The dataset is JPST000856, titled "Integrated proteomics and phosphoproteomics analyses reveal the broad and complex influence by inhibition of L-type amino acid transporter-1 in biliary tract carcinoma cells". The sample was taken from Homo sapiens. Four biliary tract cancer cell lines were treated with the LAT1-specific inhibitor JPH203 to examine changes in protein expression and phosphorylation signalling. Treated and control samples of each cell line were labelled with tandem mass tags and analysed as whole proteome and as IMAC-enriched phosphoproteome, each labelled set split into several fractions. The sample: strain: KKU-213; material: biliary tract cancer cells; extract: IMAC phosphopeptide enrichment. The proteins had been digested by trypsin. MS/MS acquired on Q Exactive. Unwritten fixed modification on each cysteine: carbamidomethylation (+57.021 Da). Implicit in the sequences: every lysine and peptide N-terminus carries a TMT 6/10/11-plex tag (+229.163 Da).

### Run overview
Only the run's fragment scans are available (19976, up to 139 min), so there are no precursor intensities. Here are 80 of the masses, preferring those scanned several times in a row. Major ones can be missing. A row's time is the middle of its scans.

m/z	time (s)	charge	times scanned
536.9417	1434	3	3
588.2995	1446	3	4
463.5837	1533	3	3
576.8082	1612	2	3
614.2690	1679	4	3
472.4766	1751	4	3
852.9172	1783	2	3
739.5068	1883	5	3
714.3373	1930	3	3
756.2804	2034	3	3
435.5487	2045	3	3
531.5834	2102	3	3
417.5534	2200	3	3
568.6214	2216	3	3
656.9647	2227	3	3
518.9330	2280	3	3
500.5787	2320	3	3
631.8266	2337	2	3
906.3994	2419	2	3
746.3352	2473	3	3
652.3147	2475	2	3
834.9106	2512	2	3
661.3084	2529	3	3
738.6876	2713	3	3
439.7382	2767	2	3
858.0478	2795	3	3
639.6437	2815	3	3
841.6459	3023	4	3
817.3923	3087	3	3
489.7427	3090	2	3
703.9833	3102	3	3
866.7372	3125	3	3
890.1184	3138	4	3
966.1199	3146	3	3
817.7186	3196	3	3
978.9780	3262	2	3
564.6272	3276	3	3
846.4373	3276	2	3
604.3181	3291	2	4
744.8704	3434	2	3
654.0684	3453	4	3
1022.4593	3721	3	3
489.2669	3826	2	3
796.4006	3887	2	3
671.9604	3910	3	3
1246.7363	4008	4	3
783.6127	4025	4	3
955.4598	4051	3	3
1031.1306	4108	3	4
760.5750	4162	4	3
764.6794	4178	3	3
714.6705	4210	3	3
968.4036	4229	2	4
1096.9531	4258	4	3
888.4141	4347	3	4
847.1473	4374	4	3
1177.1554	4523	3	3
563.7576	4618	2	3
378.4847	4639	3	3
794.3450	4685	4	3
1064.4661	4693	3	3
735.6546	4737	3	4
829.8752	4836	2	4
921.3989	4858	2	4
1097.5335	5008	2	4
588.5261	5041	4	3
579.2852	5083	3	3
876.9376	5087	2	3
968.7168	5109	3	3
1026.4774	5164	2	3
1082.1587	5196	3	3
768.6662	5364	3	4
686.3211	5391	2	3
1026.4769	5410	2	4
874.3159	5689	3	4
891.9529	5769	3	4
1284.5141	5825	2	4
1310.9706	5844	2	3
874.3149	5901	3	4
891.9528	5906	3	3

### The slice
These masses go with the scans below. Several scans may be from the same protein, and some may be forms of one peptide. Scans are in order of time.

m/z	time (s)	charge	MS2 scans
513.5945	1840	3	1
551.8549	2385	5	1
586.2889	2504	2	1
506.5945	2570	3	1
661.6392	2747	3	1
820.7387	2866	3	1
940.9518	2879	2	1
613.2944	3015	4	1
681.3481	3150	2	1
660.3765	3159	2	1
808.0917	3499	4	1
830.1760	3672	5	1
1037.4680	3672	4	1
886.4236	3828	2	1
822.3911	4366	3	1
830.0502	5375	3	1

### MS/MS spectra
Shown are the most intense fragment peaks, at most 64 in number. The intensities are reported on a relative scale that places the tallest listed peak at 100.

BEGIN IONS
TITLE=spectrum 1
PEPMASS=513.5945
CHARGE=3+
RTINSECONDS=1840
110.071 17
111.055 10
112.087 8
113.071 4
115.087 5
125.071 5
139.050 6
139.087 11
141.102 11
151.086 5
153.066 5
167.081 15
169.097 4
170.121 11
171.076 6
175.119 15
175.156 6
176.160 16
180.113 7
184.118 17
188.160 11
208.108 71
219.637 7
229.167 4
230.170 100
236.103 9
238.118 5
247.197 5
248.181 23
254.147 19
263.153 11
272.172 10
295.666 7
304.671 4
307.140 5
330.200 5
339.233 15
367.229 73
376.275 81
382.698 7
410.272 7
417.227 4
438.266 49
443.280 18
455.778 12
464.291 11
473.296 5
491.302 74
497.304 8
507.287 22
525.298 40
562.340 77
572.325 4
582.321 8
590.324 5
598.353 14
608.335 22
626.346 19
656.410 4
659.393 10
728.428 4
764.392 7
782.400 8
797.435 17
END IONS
Top hit: HASTSS(ph)PADK
How sure: about even, 55%
Not ruled out: HASTS(ph)SPADK (less likely, 35%); HAST(ph)SSPADK (less likely, 5%)
The peaks do not settle the modification site.
Labelled peaks (first sequence): 110.071 imm(H), 141.102 int. PA-CO, 169.097 int. PA, 184.118 b1++, 219.637 b2++, 230.170 whole tag, 254.147 b3-H2O++, 263.153 b3++, 304.671 b4-H2O++, 330.200 y4++, 339.233 a1, 367.229 b1, 376.275 y1, 410.272 a2, 438.266 b2, 473.296 y2-H2O, 491.302 y2, 497.304 a3, 507.287 b3-H2O, 525.298 b3, 562.340 y3, 598.353 a4, 608.335 b4-H2O, 626.346 b4, 659.393 y4, 782.400 b6-H3PO4

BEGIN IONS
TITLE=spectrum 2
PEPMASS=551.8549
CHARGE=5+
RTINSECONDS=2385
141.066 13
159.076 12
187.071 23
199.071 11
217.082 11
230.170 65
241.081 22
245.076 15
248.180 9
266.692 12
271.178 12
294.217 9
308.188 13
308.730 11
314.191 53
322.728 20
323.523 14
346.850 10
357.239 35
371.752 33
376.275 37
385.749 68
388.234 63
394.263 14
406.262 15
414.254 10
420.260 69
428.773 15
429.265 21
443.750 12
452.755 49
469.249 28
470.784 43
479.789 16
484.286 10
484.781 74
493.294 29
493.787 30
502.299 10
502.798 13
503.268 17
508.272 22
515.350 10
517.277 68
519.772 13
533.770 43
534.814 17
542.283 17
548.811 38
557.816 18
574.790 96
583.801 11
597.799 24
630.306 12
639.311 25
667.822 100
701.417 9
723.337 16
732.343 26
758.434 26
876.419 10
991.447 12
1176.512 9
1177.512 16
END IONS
Top hit: KGS(ph)GS(ph)EQEGEDEEGGERK
How sure: almost certain, 99%
Labelled peaks: 159.076 int. EG-CO, 187.071 int. EG, 217.082 int. ED-CO, 230.170 whole tag, 245.076 int. ED, 266.692 y2++, 294.217 b1++, 322.728 b2++, 357.239 b3-H3PO4++, 376.275 y1, 385.749 b4-H3PO4++, 388.234 y5++, 443.750 y6-H2O++, 452.755 y6++, 469.249 b5-H3PO4++, 508.272 y7-H2O++, 515.350 y2-NH3, 517.277 y7++, 533.770 b6-H3PO4++, 574.790 y8++, 597.799 b7-H3PO4++, 630.306 y9-H2O++, 639.311 y9++, 667.822 y10++, 701.417 y4-NH3, 723.337 y11-H2O++, 732.343 y11++, 758.434 y5-NH3

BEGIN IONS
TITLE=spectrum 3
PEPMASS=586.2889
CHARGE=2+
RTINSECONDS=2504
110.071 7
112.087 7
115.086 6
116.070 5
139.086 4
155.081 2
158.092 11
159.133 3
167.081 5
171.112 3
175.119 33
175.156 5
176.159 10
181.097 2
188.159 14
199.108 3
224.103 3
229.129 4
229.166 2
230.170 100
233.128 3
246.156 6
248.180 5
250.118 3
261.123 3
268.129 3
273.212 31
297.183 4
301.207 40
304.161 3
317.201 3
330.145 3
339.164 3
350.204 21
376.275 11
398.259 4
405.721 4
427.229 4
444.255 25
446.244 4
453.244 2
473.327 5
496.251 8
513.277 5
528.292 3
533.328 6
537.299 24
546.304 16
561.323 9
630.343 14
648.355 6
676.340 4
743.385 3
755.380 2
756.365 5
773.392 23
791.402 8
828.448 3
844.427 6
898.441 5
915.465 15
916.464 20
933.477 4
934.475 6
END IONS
Top hit: APYS(ph)PTAR
How sure: almost certain, 99%
Labelled peaks: 112.087 imm(R-NH3), 158.092 y1-NH3, 175.119 y1, 229.129 y2-NH3, 230.170 whole tag, 246.156 y2, 273.212 a1, 301.207 b1, 398.259 b2, 427.229 y4-NH3, 444.255 y4, 513.277 y5-H3PO4, 533.328 a3, 537.299 precursor-H3PO4++, 561.323 b3, 630.343 b4-H3PO4, 676.340 y6-H3PO4, 773.392 y7-H3PO4, 828.448 b6-H3PO4

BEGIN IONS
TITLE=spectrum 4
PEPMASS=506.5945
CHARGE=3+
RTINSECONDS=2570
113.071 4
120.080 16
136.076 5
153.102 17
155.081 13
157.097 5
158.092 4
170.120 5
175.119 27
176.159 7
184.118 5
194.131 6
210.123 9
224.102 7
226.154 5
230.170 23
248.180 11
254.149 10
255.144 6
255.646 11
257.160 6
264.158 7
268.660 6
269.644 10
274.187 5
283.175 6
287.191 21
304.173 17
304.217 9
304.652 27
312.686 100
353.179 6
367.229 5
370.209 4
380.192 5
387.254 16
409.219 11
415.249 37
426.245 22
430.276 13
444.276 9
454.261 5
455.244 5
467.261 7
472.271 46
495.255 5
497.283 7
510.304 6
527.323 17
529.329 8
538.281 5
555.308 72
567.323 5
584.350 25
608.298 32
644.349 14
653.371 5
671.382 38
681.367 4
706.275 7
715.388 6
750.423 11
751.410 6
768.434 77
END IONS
Top hit: GQGT(ph)PPSGPGVVR
How sure: almost certain, 99%
Labelled peaks: 155.081 int. GP, 157.097 int. GV, 158.092 y1-NH3, 175.119 y1, 230.170 whole tag, 254.149 int. PGV, 257.160 y2-NH3, 274.187 y2, 287.191 b1, 387.254 a2, 415.249 b2, 430.276 y4, 444.276 a3, 454.261 b3-H2O, 455.244 b3-NH3, 472.271 b3, 495.255 int. PSGPGV, 510.304 y5-NH3, 555.308 b4-H3PO4, 567.323 y6-NH3, 584.350 y6, 653.371 y7-H2O, 671.382 y7, 750.423 y8-H2O, 751.410 y8-NH3, 768.434 y8

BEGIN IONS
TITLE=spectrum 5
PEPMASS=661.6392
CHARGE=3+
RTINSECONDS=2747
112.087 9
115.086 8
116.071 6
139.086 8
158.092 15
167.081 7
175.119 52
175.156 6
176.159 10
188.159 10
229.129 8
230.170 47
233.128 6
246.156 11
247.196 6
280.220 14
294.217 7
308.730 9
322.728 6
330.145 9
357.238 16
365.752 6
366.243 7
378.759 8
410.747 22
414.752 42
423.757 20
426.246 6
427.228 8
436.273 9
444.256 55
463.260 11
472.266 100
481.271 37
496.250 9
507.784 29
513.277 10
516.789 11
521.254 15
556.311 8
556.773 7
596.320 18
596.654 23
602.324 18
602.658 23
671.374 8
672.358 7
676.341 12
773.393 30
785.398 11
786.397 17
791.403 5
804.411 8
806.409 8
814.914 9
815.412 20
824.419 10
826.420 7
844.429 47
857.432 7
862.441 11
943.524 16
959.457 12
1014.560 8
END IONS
Compared with scan 3, this peptide measures about 811.33 Da heavier. Recurring here: that scan's y1, y2 and y4.
Top hit: KGS(ph)DDAPYS(ph)PTAR
How sure: almost certain, 99%
Labelled peaks: 112.087 imm(R-NH3), 158.092 y1-NH3, 175.119 y1, 229.129 y2-NH3, 230.170 whole tag, 246.156 y2, 294.217 b1++, 322.728 b2++, 357.238 b3-H3PO4++, 414.752 b4-H3PO4++, 426.246 y4-H2O, 427.228 y4-NH3, 444.256 y4, 472.266 b5-H3PO4++, 507.784 b6-H3PO4++, 513.277 y5-H3PO4, 521.254 b5++, 556.311 b7-H3PO4++, 556.773 b6++, 676.341 y6-H3PO4, 773.393 y7-H3PO4, 844.429 y8-H3PO4, 943.524 b5-H3PO4, 959.457 y9-H3PO4, 1014.560 b6-H3PO4

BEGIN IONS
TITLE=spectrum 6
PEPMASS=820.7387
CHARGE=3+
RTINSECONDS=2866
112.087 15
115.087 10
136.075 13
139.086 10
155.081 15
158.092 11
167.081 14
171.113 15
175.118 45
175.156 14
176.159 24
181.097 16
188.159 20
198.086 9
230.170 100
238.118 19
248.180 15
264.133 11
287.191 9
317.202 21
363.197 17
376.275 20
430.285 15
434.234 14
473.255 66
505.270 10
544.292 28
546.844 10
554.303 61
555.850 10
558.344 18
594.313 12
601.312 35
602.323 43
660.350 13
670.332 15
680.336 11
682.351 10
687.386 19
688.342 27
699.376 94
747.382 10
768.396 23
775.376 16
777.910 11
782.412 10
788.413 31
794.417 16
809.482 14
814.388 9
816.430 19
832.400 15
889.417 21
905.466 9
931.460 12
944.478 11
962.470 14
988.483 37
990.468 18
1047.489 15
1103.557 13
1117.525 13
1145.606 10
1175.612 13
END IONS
Top hit: SLQEEQSRPPTAVSS(ph)PGGPAR
How sure: about even, 60%
Not ruled out: SLQEEQSRPPTAVS(ph)SPGGPAR (less likely, 15%); SLQEEQSRPPT(ph)AVSSPGGPAR (less likely, 15%)
The peaks do not settle the modification site.
Labelled peaks (first sequence): 112.087 imm(R-NH3), 158.092 y1-NH3, 175.118 y1, 230.170 whole tag, 317.202 b1, 430.285 b2, 554.303 y6, 558.344 b3, 594.313 b8++, 687.386 b4, 768.396 b12-H2O++, 814.388 y16-NH3++, 816.430 b5, 944.478 b6, 1175.612 y13-H3PO4

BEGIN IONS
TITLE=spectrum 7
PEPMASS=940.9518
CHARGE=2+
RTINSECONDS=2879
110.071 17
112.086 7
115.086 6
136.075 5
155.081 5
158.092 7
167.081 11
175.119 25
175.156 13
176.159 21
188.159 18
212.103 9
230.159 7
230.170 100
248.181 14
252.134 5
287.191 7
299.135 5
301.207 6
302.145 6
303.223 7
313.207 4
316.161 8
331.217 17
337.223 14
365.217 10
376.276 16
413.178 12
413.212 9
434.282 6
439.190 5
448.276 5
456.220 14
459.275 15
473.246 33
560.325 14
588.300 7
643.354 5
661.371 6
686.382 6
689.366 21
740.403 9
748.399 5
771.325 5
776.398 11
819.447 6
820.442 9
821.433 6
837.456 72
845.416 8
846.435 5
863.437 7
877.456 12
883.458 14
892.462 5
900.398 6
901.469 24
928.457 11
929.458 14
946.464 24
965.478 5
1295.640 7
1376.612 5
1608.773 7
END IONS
Top hit: TQTESST(ph)PPGIPGGSR
How sure: highly likely, 90%
Not ruled out: TQTESS(ph)TPPGIPGGSR (less likely, 10%)
The peaks do not settle the modification site.
Labelled peaks (first sequence): 112.086 imm(R-NH3), 158.092 y1-NH3, 175.119 y1, 212.103 int. PGG, 230.170 whole tag, 252.134 int. PPG, 299.135 int. PGGS, 302.145 y3-NH3, 303.223 a1, 331.217 b1, 365.217 int. PPGI, 456.220 y5-NH3, 459.275 b2, 473.246 y5, 560.325 b3, 643.354 y7, 661.371 a4, 689.366 b4, 740.403 y8, 748.399 a5, 776.398 b5, 819.447 y9-H2O, 837.456 y9, 845.416 b6-H2O, 863.437 b6, 946.464 b7-H3PO4

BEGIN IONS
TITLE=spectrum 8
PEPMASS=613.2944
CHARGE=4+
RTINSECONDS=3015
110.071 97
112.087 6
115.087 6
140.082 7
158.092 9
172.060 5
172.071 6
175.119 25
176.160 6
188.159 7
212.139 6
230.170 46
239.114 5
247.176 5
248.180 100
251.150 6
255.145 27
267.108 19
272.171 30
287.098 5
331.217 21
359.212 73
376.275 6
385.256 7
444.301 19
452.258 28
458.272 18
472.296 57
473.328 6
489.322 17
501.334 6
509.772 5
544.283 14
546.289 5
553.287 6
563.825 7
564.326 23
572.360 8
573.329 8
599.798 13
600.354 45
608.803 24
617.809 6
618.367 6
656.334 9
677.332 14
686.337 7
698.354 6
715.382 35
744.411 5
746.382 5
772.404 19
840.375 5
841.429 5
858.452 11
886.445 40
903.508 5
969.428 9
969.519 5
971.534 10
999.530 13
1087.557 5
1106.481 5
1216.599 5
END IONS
Top hit: unknown

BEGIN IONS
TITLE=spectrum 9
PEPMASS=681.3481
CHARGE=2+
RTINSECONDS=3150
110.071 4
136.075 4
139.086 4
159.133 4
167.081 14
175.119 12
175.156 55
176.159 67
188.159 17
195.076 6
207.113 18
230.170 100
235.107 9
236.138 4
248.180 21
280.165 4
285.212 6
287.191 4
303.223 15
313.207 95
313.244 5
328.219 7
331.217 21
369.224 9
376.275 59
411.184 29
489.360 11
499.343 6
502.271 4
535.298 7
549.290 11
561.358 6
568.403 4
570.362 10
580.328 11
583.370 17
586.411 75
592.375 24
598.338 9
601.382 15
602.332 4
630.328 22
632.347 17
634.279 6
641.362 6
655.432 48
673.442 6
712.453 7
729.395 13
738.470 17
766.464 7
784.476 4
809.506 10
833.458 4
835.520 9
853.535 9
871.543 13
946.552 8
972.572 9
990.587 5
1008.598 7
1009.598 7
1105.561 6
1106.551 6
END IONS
Top hit: T(ph)PT(ph)SPIK
How sure: more likely than not, 75%
Not ruled out: T(ph)PTS(ph)PLK (less likely, 20%)
Labelled peaks (first sequence): 230.170 whole tag, 328.219 y4-H2O++, 376.275 y1, 411.184 b1, 489.360 y2, 568.403 y3-H2O, 586.411 y3, 655.432 y4-H2O, 673.442 y4, 853.535 y6-H3PO4

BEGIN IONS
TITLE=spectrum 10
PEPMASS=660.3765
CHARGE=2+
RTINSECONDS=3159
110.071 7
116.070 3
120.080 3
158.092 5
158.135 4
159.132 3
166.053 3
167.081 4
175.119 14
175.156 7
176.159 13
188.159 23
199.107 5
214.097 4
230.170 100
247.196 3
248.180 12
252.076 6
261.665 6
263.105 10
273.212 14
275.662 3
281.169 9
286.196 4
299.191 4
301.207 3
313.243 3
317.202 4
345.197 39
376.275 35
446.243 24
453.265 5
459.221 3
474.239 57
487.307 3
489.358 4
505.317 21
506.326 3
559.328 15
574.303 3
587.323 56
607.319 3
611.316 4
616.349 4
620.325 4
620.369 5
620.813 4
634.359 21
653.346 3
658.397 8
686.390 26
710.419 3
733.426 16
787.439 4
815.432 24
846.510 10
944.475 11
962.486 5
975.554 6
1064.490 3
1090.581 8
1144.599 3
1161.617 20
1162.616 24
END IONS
Top hit: DELDELK
How sure: more likely than not, 65%
Not ruled out: another sequence or form (less likely, 35%)
Labelled peaks: 230.170 whole tag, 317.202 a1, 345.197 b1, 376.275 y1, 446.243 a2, 474.239 b2, 489.358 y2, 559.328 a3, 587.323 b3, 733.426 y4, 846.510 y5, 944.475 b6, 975.554 y6

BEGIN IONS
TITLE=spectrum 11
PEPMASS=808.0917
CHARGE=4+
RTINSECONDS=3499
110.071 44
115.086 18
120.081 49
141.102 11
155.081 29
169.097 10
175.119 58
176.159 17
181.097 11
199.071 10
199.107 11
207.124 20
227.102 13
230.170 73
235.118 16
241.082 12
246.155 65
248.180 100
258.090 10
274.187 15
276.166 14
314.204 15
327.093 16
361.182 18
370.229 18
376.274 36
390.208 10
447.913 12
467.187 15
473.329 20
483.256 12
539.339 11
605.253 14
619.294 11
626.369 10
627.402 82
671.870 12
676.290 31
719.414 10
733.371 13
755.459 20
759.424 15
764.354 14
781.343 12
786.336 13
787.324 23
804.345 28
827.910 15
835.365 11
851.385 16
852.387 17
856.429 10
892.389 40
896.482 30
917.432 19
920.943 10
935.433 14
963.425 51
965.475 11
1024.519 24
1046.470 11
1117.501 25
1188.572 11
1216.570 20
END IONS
Top hit: unassigned

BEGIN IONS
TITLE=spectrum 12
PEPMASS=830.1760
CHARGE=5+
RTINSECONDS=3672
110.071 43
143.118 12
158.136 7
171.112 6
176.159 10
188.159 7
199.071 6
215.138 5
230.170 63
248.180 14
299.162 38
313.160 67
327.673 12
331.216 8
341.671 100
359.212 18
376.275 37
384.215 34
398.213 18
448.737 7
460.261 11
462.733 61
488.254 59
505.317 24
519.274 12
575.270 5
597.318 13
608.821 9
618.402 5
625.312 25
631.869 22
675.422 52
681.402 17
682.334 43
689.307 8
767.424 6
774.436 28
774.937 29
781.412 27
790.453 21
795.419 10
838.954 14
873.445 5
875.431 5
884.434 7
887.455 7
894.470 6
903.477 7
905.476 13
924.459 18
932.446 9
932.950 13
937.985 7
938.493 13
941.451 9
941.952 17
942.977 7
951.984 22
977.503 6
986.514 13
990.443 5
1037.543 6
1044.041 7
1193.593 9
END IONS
Top hit: EEHGIELSS(ph)PRHS(ph)DNPS(ph)EEGEVKDDGLEK
How sure: more likely than not, 75%
Not ruled out: EEHGIELS(ph)SPRHS(ph)DNPS(ph)EEGEVKDDGLEK (less likely, 10%); EEHGIELS(ph)S(ph)PRHSDNPS(ph)EEGEVKDDGLEK (less likely, 10%)
The peaks do not settle the modification site.
Labelled peaks (first sequence): 110.071 imm(H), 143.118 int. GI-CO, 171.112 int. GI, 230.170 whole tag, 313.160 b3++, 331.216 a1, 341.671 b4++, 359.212 b1, 376.275 y1, 398.213 b5++, 460.261 a2, 462.733 b6++, 488.254 b2, 505.317 y2, 519.274 b7++, 597.318 a3, 618.402 y3, 625.312 b3, 631.869 y7++, 675.422 y4, 681.402 y8++, 682.334 b4, 767.424 a5, 774.436 y10++, 774.937 y10++ M+1, 790.453 y5, 795.419 b5, 838.954 y11++, 894.470 y12-H2O++, 903.477 y12++, 905.476 y6, 924.459 b6, 937.985 y13-H3PO4++, 938.493 y13-H3PO4++ M+1, 986.514 y14-H3PO4++, 990.443 b15-H3PO4++, 1037.543 b7, 1193.593 b9-H3PO4

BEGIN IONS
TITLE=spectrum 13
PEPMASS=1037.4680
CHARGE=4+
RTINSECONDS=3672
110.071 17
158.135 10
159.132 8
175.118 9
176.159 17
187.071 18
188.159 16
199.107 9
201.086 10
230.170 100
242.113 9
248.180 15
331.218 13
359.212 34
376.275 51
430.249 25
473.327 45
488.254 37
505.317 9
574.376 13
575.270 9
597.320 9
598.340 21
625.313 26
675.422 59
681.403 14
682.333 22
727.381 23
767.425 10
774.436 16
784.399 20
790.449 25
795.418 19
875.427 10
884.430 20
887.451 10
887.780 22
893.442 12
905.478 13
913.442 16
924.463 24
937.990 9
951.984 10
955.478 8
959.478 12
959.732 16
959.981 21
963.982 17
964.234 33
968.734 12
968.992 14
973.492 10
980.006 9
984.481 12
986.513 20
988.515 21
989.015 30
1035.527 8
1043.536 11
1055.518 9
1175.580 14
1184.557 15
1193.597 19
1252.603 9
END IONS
Top hit: EEHGIELSS(ph)PRHS(ph)DNPS(ph)EEGEVKDDGLEK
How sure: more likely than not, 70%
Not ruled out: EEHGIELS(ph)SPRHS(ph)DNPS(ph)EEGEVKDDGLEK (less likely, 10%); EEHGIELS(ph)S(ph)PRHSDNPS(ph)EEGEVKDDGLEK (less likely, 10%)
The peaks do not settle the modification site.
Labelled peaks (first sequence): 110.071 imm(H), 230.170 whole tag, 331.218 a1, 359.212 b1, 376.275 y1, 488.254 b2, 505.317 y2, 597.320 a3, 625.313 b3, 675.422 y4, 681.403 y8++, 682.333 b4, 767.425 a5, 774.436 y10++, 790.449 y5, 795.418 b5, 905.478 y6, 924.463 b6, 937.990 y13-H3PO4++, 986.513 y14-H3PO4++, 1043.536 y15-H3PO4++, 1184.557 y17-H3PO4++, 1193.597 b9-H3PO4

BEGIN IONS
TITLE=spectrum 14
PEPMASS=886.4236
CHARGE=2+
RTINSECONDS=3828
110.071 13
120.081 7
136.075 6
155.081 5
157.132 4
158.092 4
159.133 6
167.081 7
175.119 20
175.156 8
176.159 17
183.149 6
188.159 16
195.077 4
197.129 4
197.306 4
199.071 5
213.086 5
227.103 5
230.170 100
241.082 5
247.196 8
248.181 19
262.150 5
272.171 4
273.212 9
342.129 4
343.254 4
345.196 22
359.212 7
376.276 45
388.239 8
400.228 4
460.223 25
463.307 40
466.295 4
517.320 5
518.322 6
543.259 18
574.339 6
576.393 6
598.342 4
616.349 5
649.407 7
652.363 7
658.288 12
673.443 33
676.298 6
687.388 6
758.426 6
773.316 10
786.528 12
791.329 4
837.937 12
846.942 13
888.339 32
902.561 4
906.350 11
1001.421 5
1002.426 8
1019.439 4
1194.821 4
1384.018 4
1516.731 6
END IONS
Top hit: DDT(ph)DDDLPISK
How sure: almost certain, 99%
Labelled peaks: 230.170 whole tag, 345.196 b1, 376.276 y1, 460.223 b2, 463.307 y2, 543.259 b3-H3PO4, 576.393 y3, 658.288 b4-H3PO4, 673.443 y4, 773.316 b5-H3PO4, 786.528 y5, 888.339 b6-H3PO4, 1001.421 b7-H3PO4

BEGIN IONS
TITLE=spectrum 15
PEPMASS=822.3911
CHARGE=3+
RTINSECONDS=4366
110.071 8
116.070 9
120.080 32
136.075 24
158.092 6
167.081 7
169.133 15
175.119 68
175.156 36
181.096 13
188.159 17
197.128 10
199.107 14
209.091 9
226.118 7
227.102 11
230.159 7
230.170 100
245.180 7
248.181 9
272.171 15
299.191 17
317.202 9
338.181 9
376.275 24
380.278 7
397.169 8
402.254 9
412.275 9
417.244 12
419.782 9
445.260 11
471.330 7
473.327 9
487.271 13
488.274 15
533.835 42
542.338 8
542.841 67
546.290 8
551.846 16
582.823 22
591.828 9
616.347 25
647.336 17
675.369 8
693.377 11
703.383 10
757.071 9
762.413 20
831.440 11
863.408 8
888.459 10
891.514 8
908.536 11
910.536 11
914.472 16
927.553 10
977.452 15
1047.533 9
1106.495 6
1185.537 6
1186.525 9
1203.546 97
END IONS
Top hit: S(ph)LKS(ph)LDPENSETELER
How sure: almost certain, 99%
Labelled peaks: 158.092 y1-NH3, 175.119 y1, 230.170 whole tag, 397.169 b1, 412.275 b2-H3PO4, 417.244 y3, 546.290 y4, 582.823 b6-H3PO4++, 647.336 y5, 863.408 y7, 977.452 y8, 1106.495 y9, 1185.537 y10-H2O, 1186.525 y10-NH3, 1203.546 y10

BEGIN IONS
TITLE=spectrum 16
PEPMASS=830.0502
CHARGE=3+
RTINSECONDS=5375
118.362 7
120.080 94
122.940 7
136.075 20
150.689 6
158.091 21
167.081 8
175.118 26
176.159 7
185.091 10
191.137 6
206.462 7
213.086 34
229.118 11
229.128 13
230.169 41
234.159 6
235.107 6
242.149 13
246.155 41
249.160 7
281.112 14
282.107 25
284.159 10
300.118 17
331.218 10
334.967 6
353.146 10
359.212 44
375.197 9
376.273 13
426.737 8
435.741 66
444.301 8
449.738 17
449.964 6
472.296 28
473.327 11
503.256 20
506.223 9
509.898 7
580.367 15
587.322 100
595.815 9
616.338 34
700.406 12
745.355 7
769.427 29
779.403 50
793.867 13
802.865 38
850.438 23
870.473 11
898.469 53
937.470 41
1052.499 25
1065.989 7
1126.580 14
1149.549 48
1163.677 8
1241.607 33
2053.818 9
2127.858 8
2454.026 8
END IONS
Top hit: ELDLS(ph)ELDDPDSAYLQEAR
How sure: almost certain, 99%
Labelled peaks: 136.075 imm(Y), 158.091 y1-NH3, 175.118 y1, 185.091 int. DP-CO, 213.086 int. DP, 229.118 int. LD, 229.128 y2-NH3, 230.169 whole tag, 235.107 int. AY, 242.149 int. LQ, 246.155 y2, 282.107 int. PDS-H2O, 300.118 int. PDS, 331.218 a1, 359.212 b1, 375.197 y3, 444.301 a2, 472.296 b2, 503.256 y4, 587.322 b3, 616.338 y5, 700.406 b4, 769.427 b5-H3PO4, 779.403 y6, 850.438 y7, 898.469 b6-H3PO4, 937.470 y8, 1052.499 y9, 1126.580 b8-H3PO4, 1149.549 y10, 1241.607 b9-H3PO4

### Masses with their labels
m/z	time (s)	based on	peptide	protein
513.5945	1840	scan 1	HASTSS(ph)PADK (site uncertain)	UBR4
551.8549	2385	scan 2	KGS(ph)GS(ph)EQEGEDEEGGERK	CTR9
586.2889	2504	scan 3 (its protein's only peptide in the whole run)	APYS(ph)PTAR	PHF2 (rests on one peptide)
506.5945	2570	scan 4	GQGT(ph)PPSGPGVVR	KMT2B
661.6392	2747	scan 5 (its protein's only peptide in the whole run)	KGS(ph)DDAPYS(ph)PTAR	PHF2 (rests on one peptide)
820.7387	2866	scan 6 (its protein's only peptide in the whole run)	SLQEEQSRPPTAVSS(ph)PGGPAR (site uncertain)	SLC4A1AP (rests on one peptide)
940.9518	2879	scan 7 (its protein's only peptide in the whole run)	TQTESST(ph)PPGIPGGSR (site uncertain)	PDPK1 (or a close relative) (rests on one peptide)
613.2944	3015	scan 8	not assigned	-
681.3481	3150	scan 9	T(ph)PT(ph)SPIK (site uncertain)	PPP1R12A (or a close relative)
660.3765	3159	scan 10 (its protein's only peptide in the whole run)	DELDELK (uncertain)	PLS3, if the peptide is right (rests on one peptide)
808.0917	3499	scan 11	not assigned	-
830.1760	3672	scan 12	EEHGIELSS(ph)PRHS(ph)DNPS(ph)EEGEVKDDGLEK (site uncertain)	CHD2
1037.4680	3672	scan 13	EEHGIELSS(ph)PRHS(ph)DNPS(ph)EEGEVKDDGLEK (site uncertain)	CHD2
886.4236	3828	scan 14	DDT(ph)DDDLPISK	CTR9
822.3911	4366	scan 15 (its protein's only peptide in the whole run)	S(ph)LKS(ph)LDPENSETELER	SHTN1 (rests on one peptide)
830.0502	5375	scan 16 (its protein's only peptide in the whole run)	ELDLS(ph)ELDDPDSAYLQEAR	DAXX (rests on one peptide)

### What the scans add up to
- Scans 2 and 14: 2 peptides of RNA polymerase-associated protein CTR9 homolog (CTR9, Q6PD62). These scans cover residues 923-933 and 939-956 of its 1173 residues.
- Scans 3 and 5: 2 peptides of Lysine-specific demethylase PHF2 (PHF2, O75151). These scans cover residues 897-909 of its 1096 residues.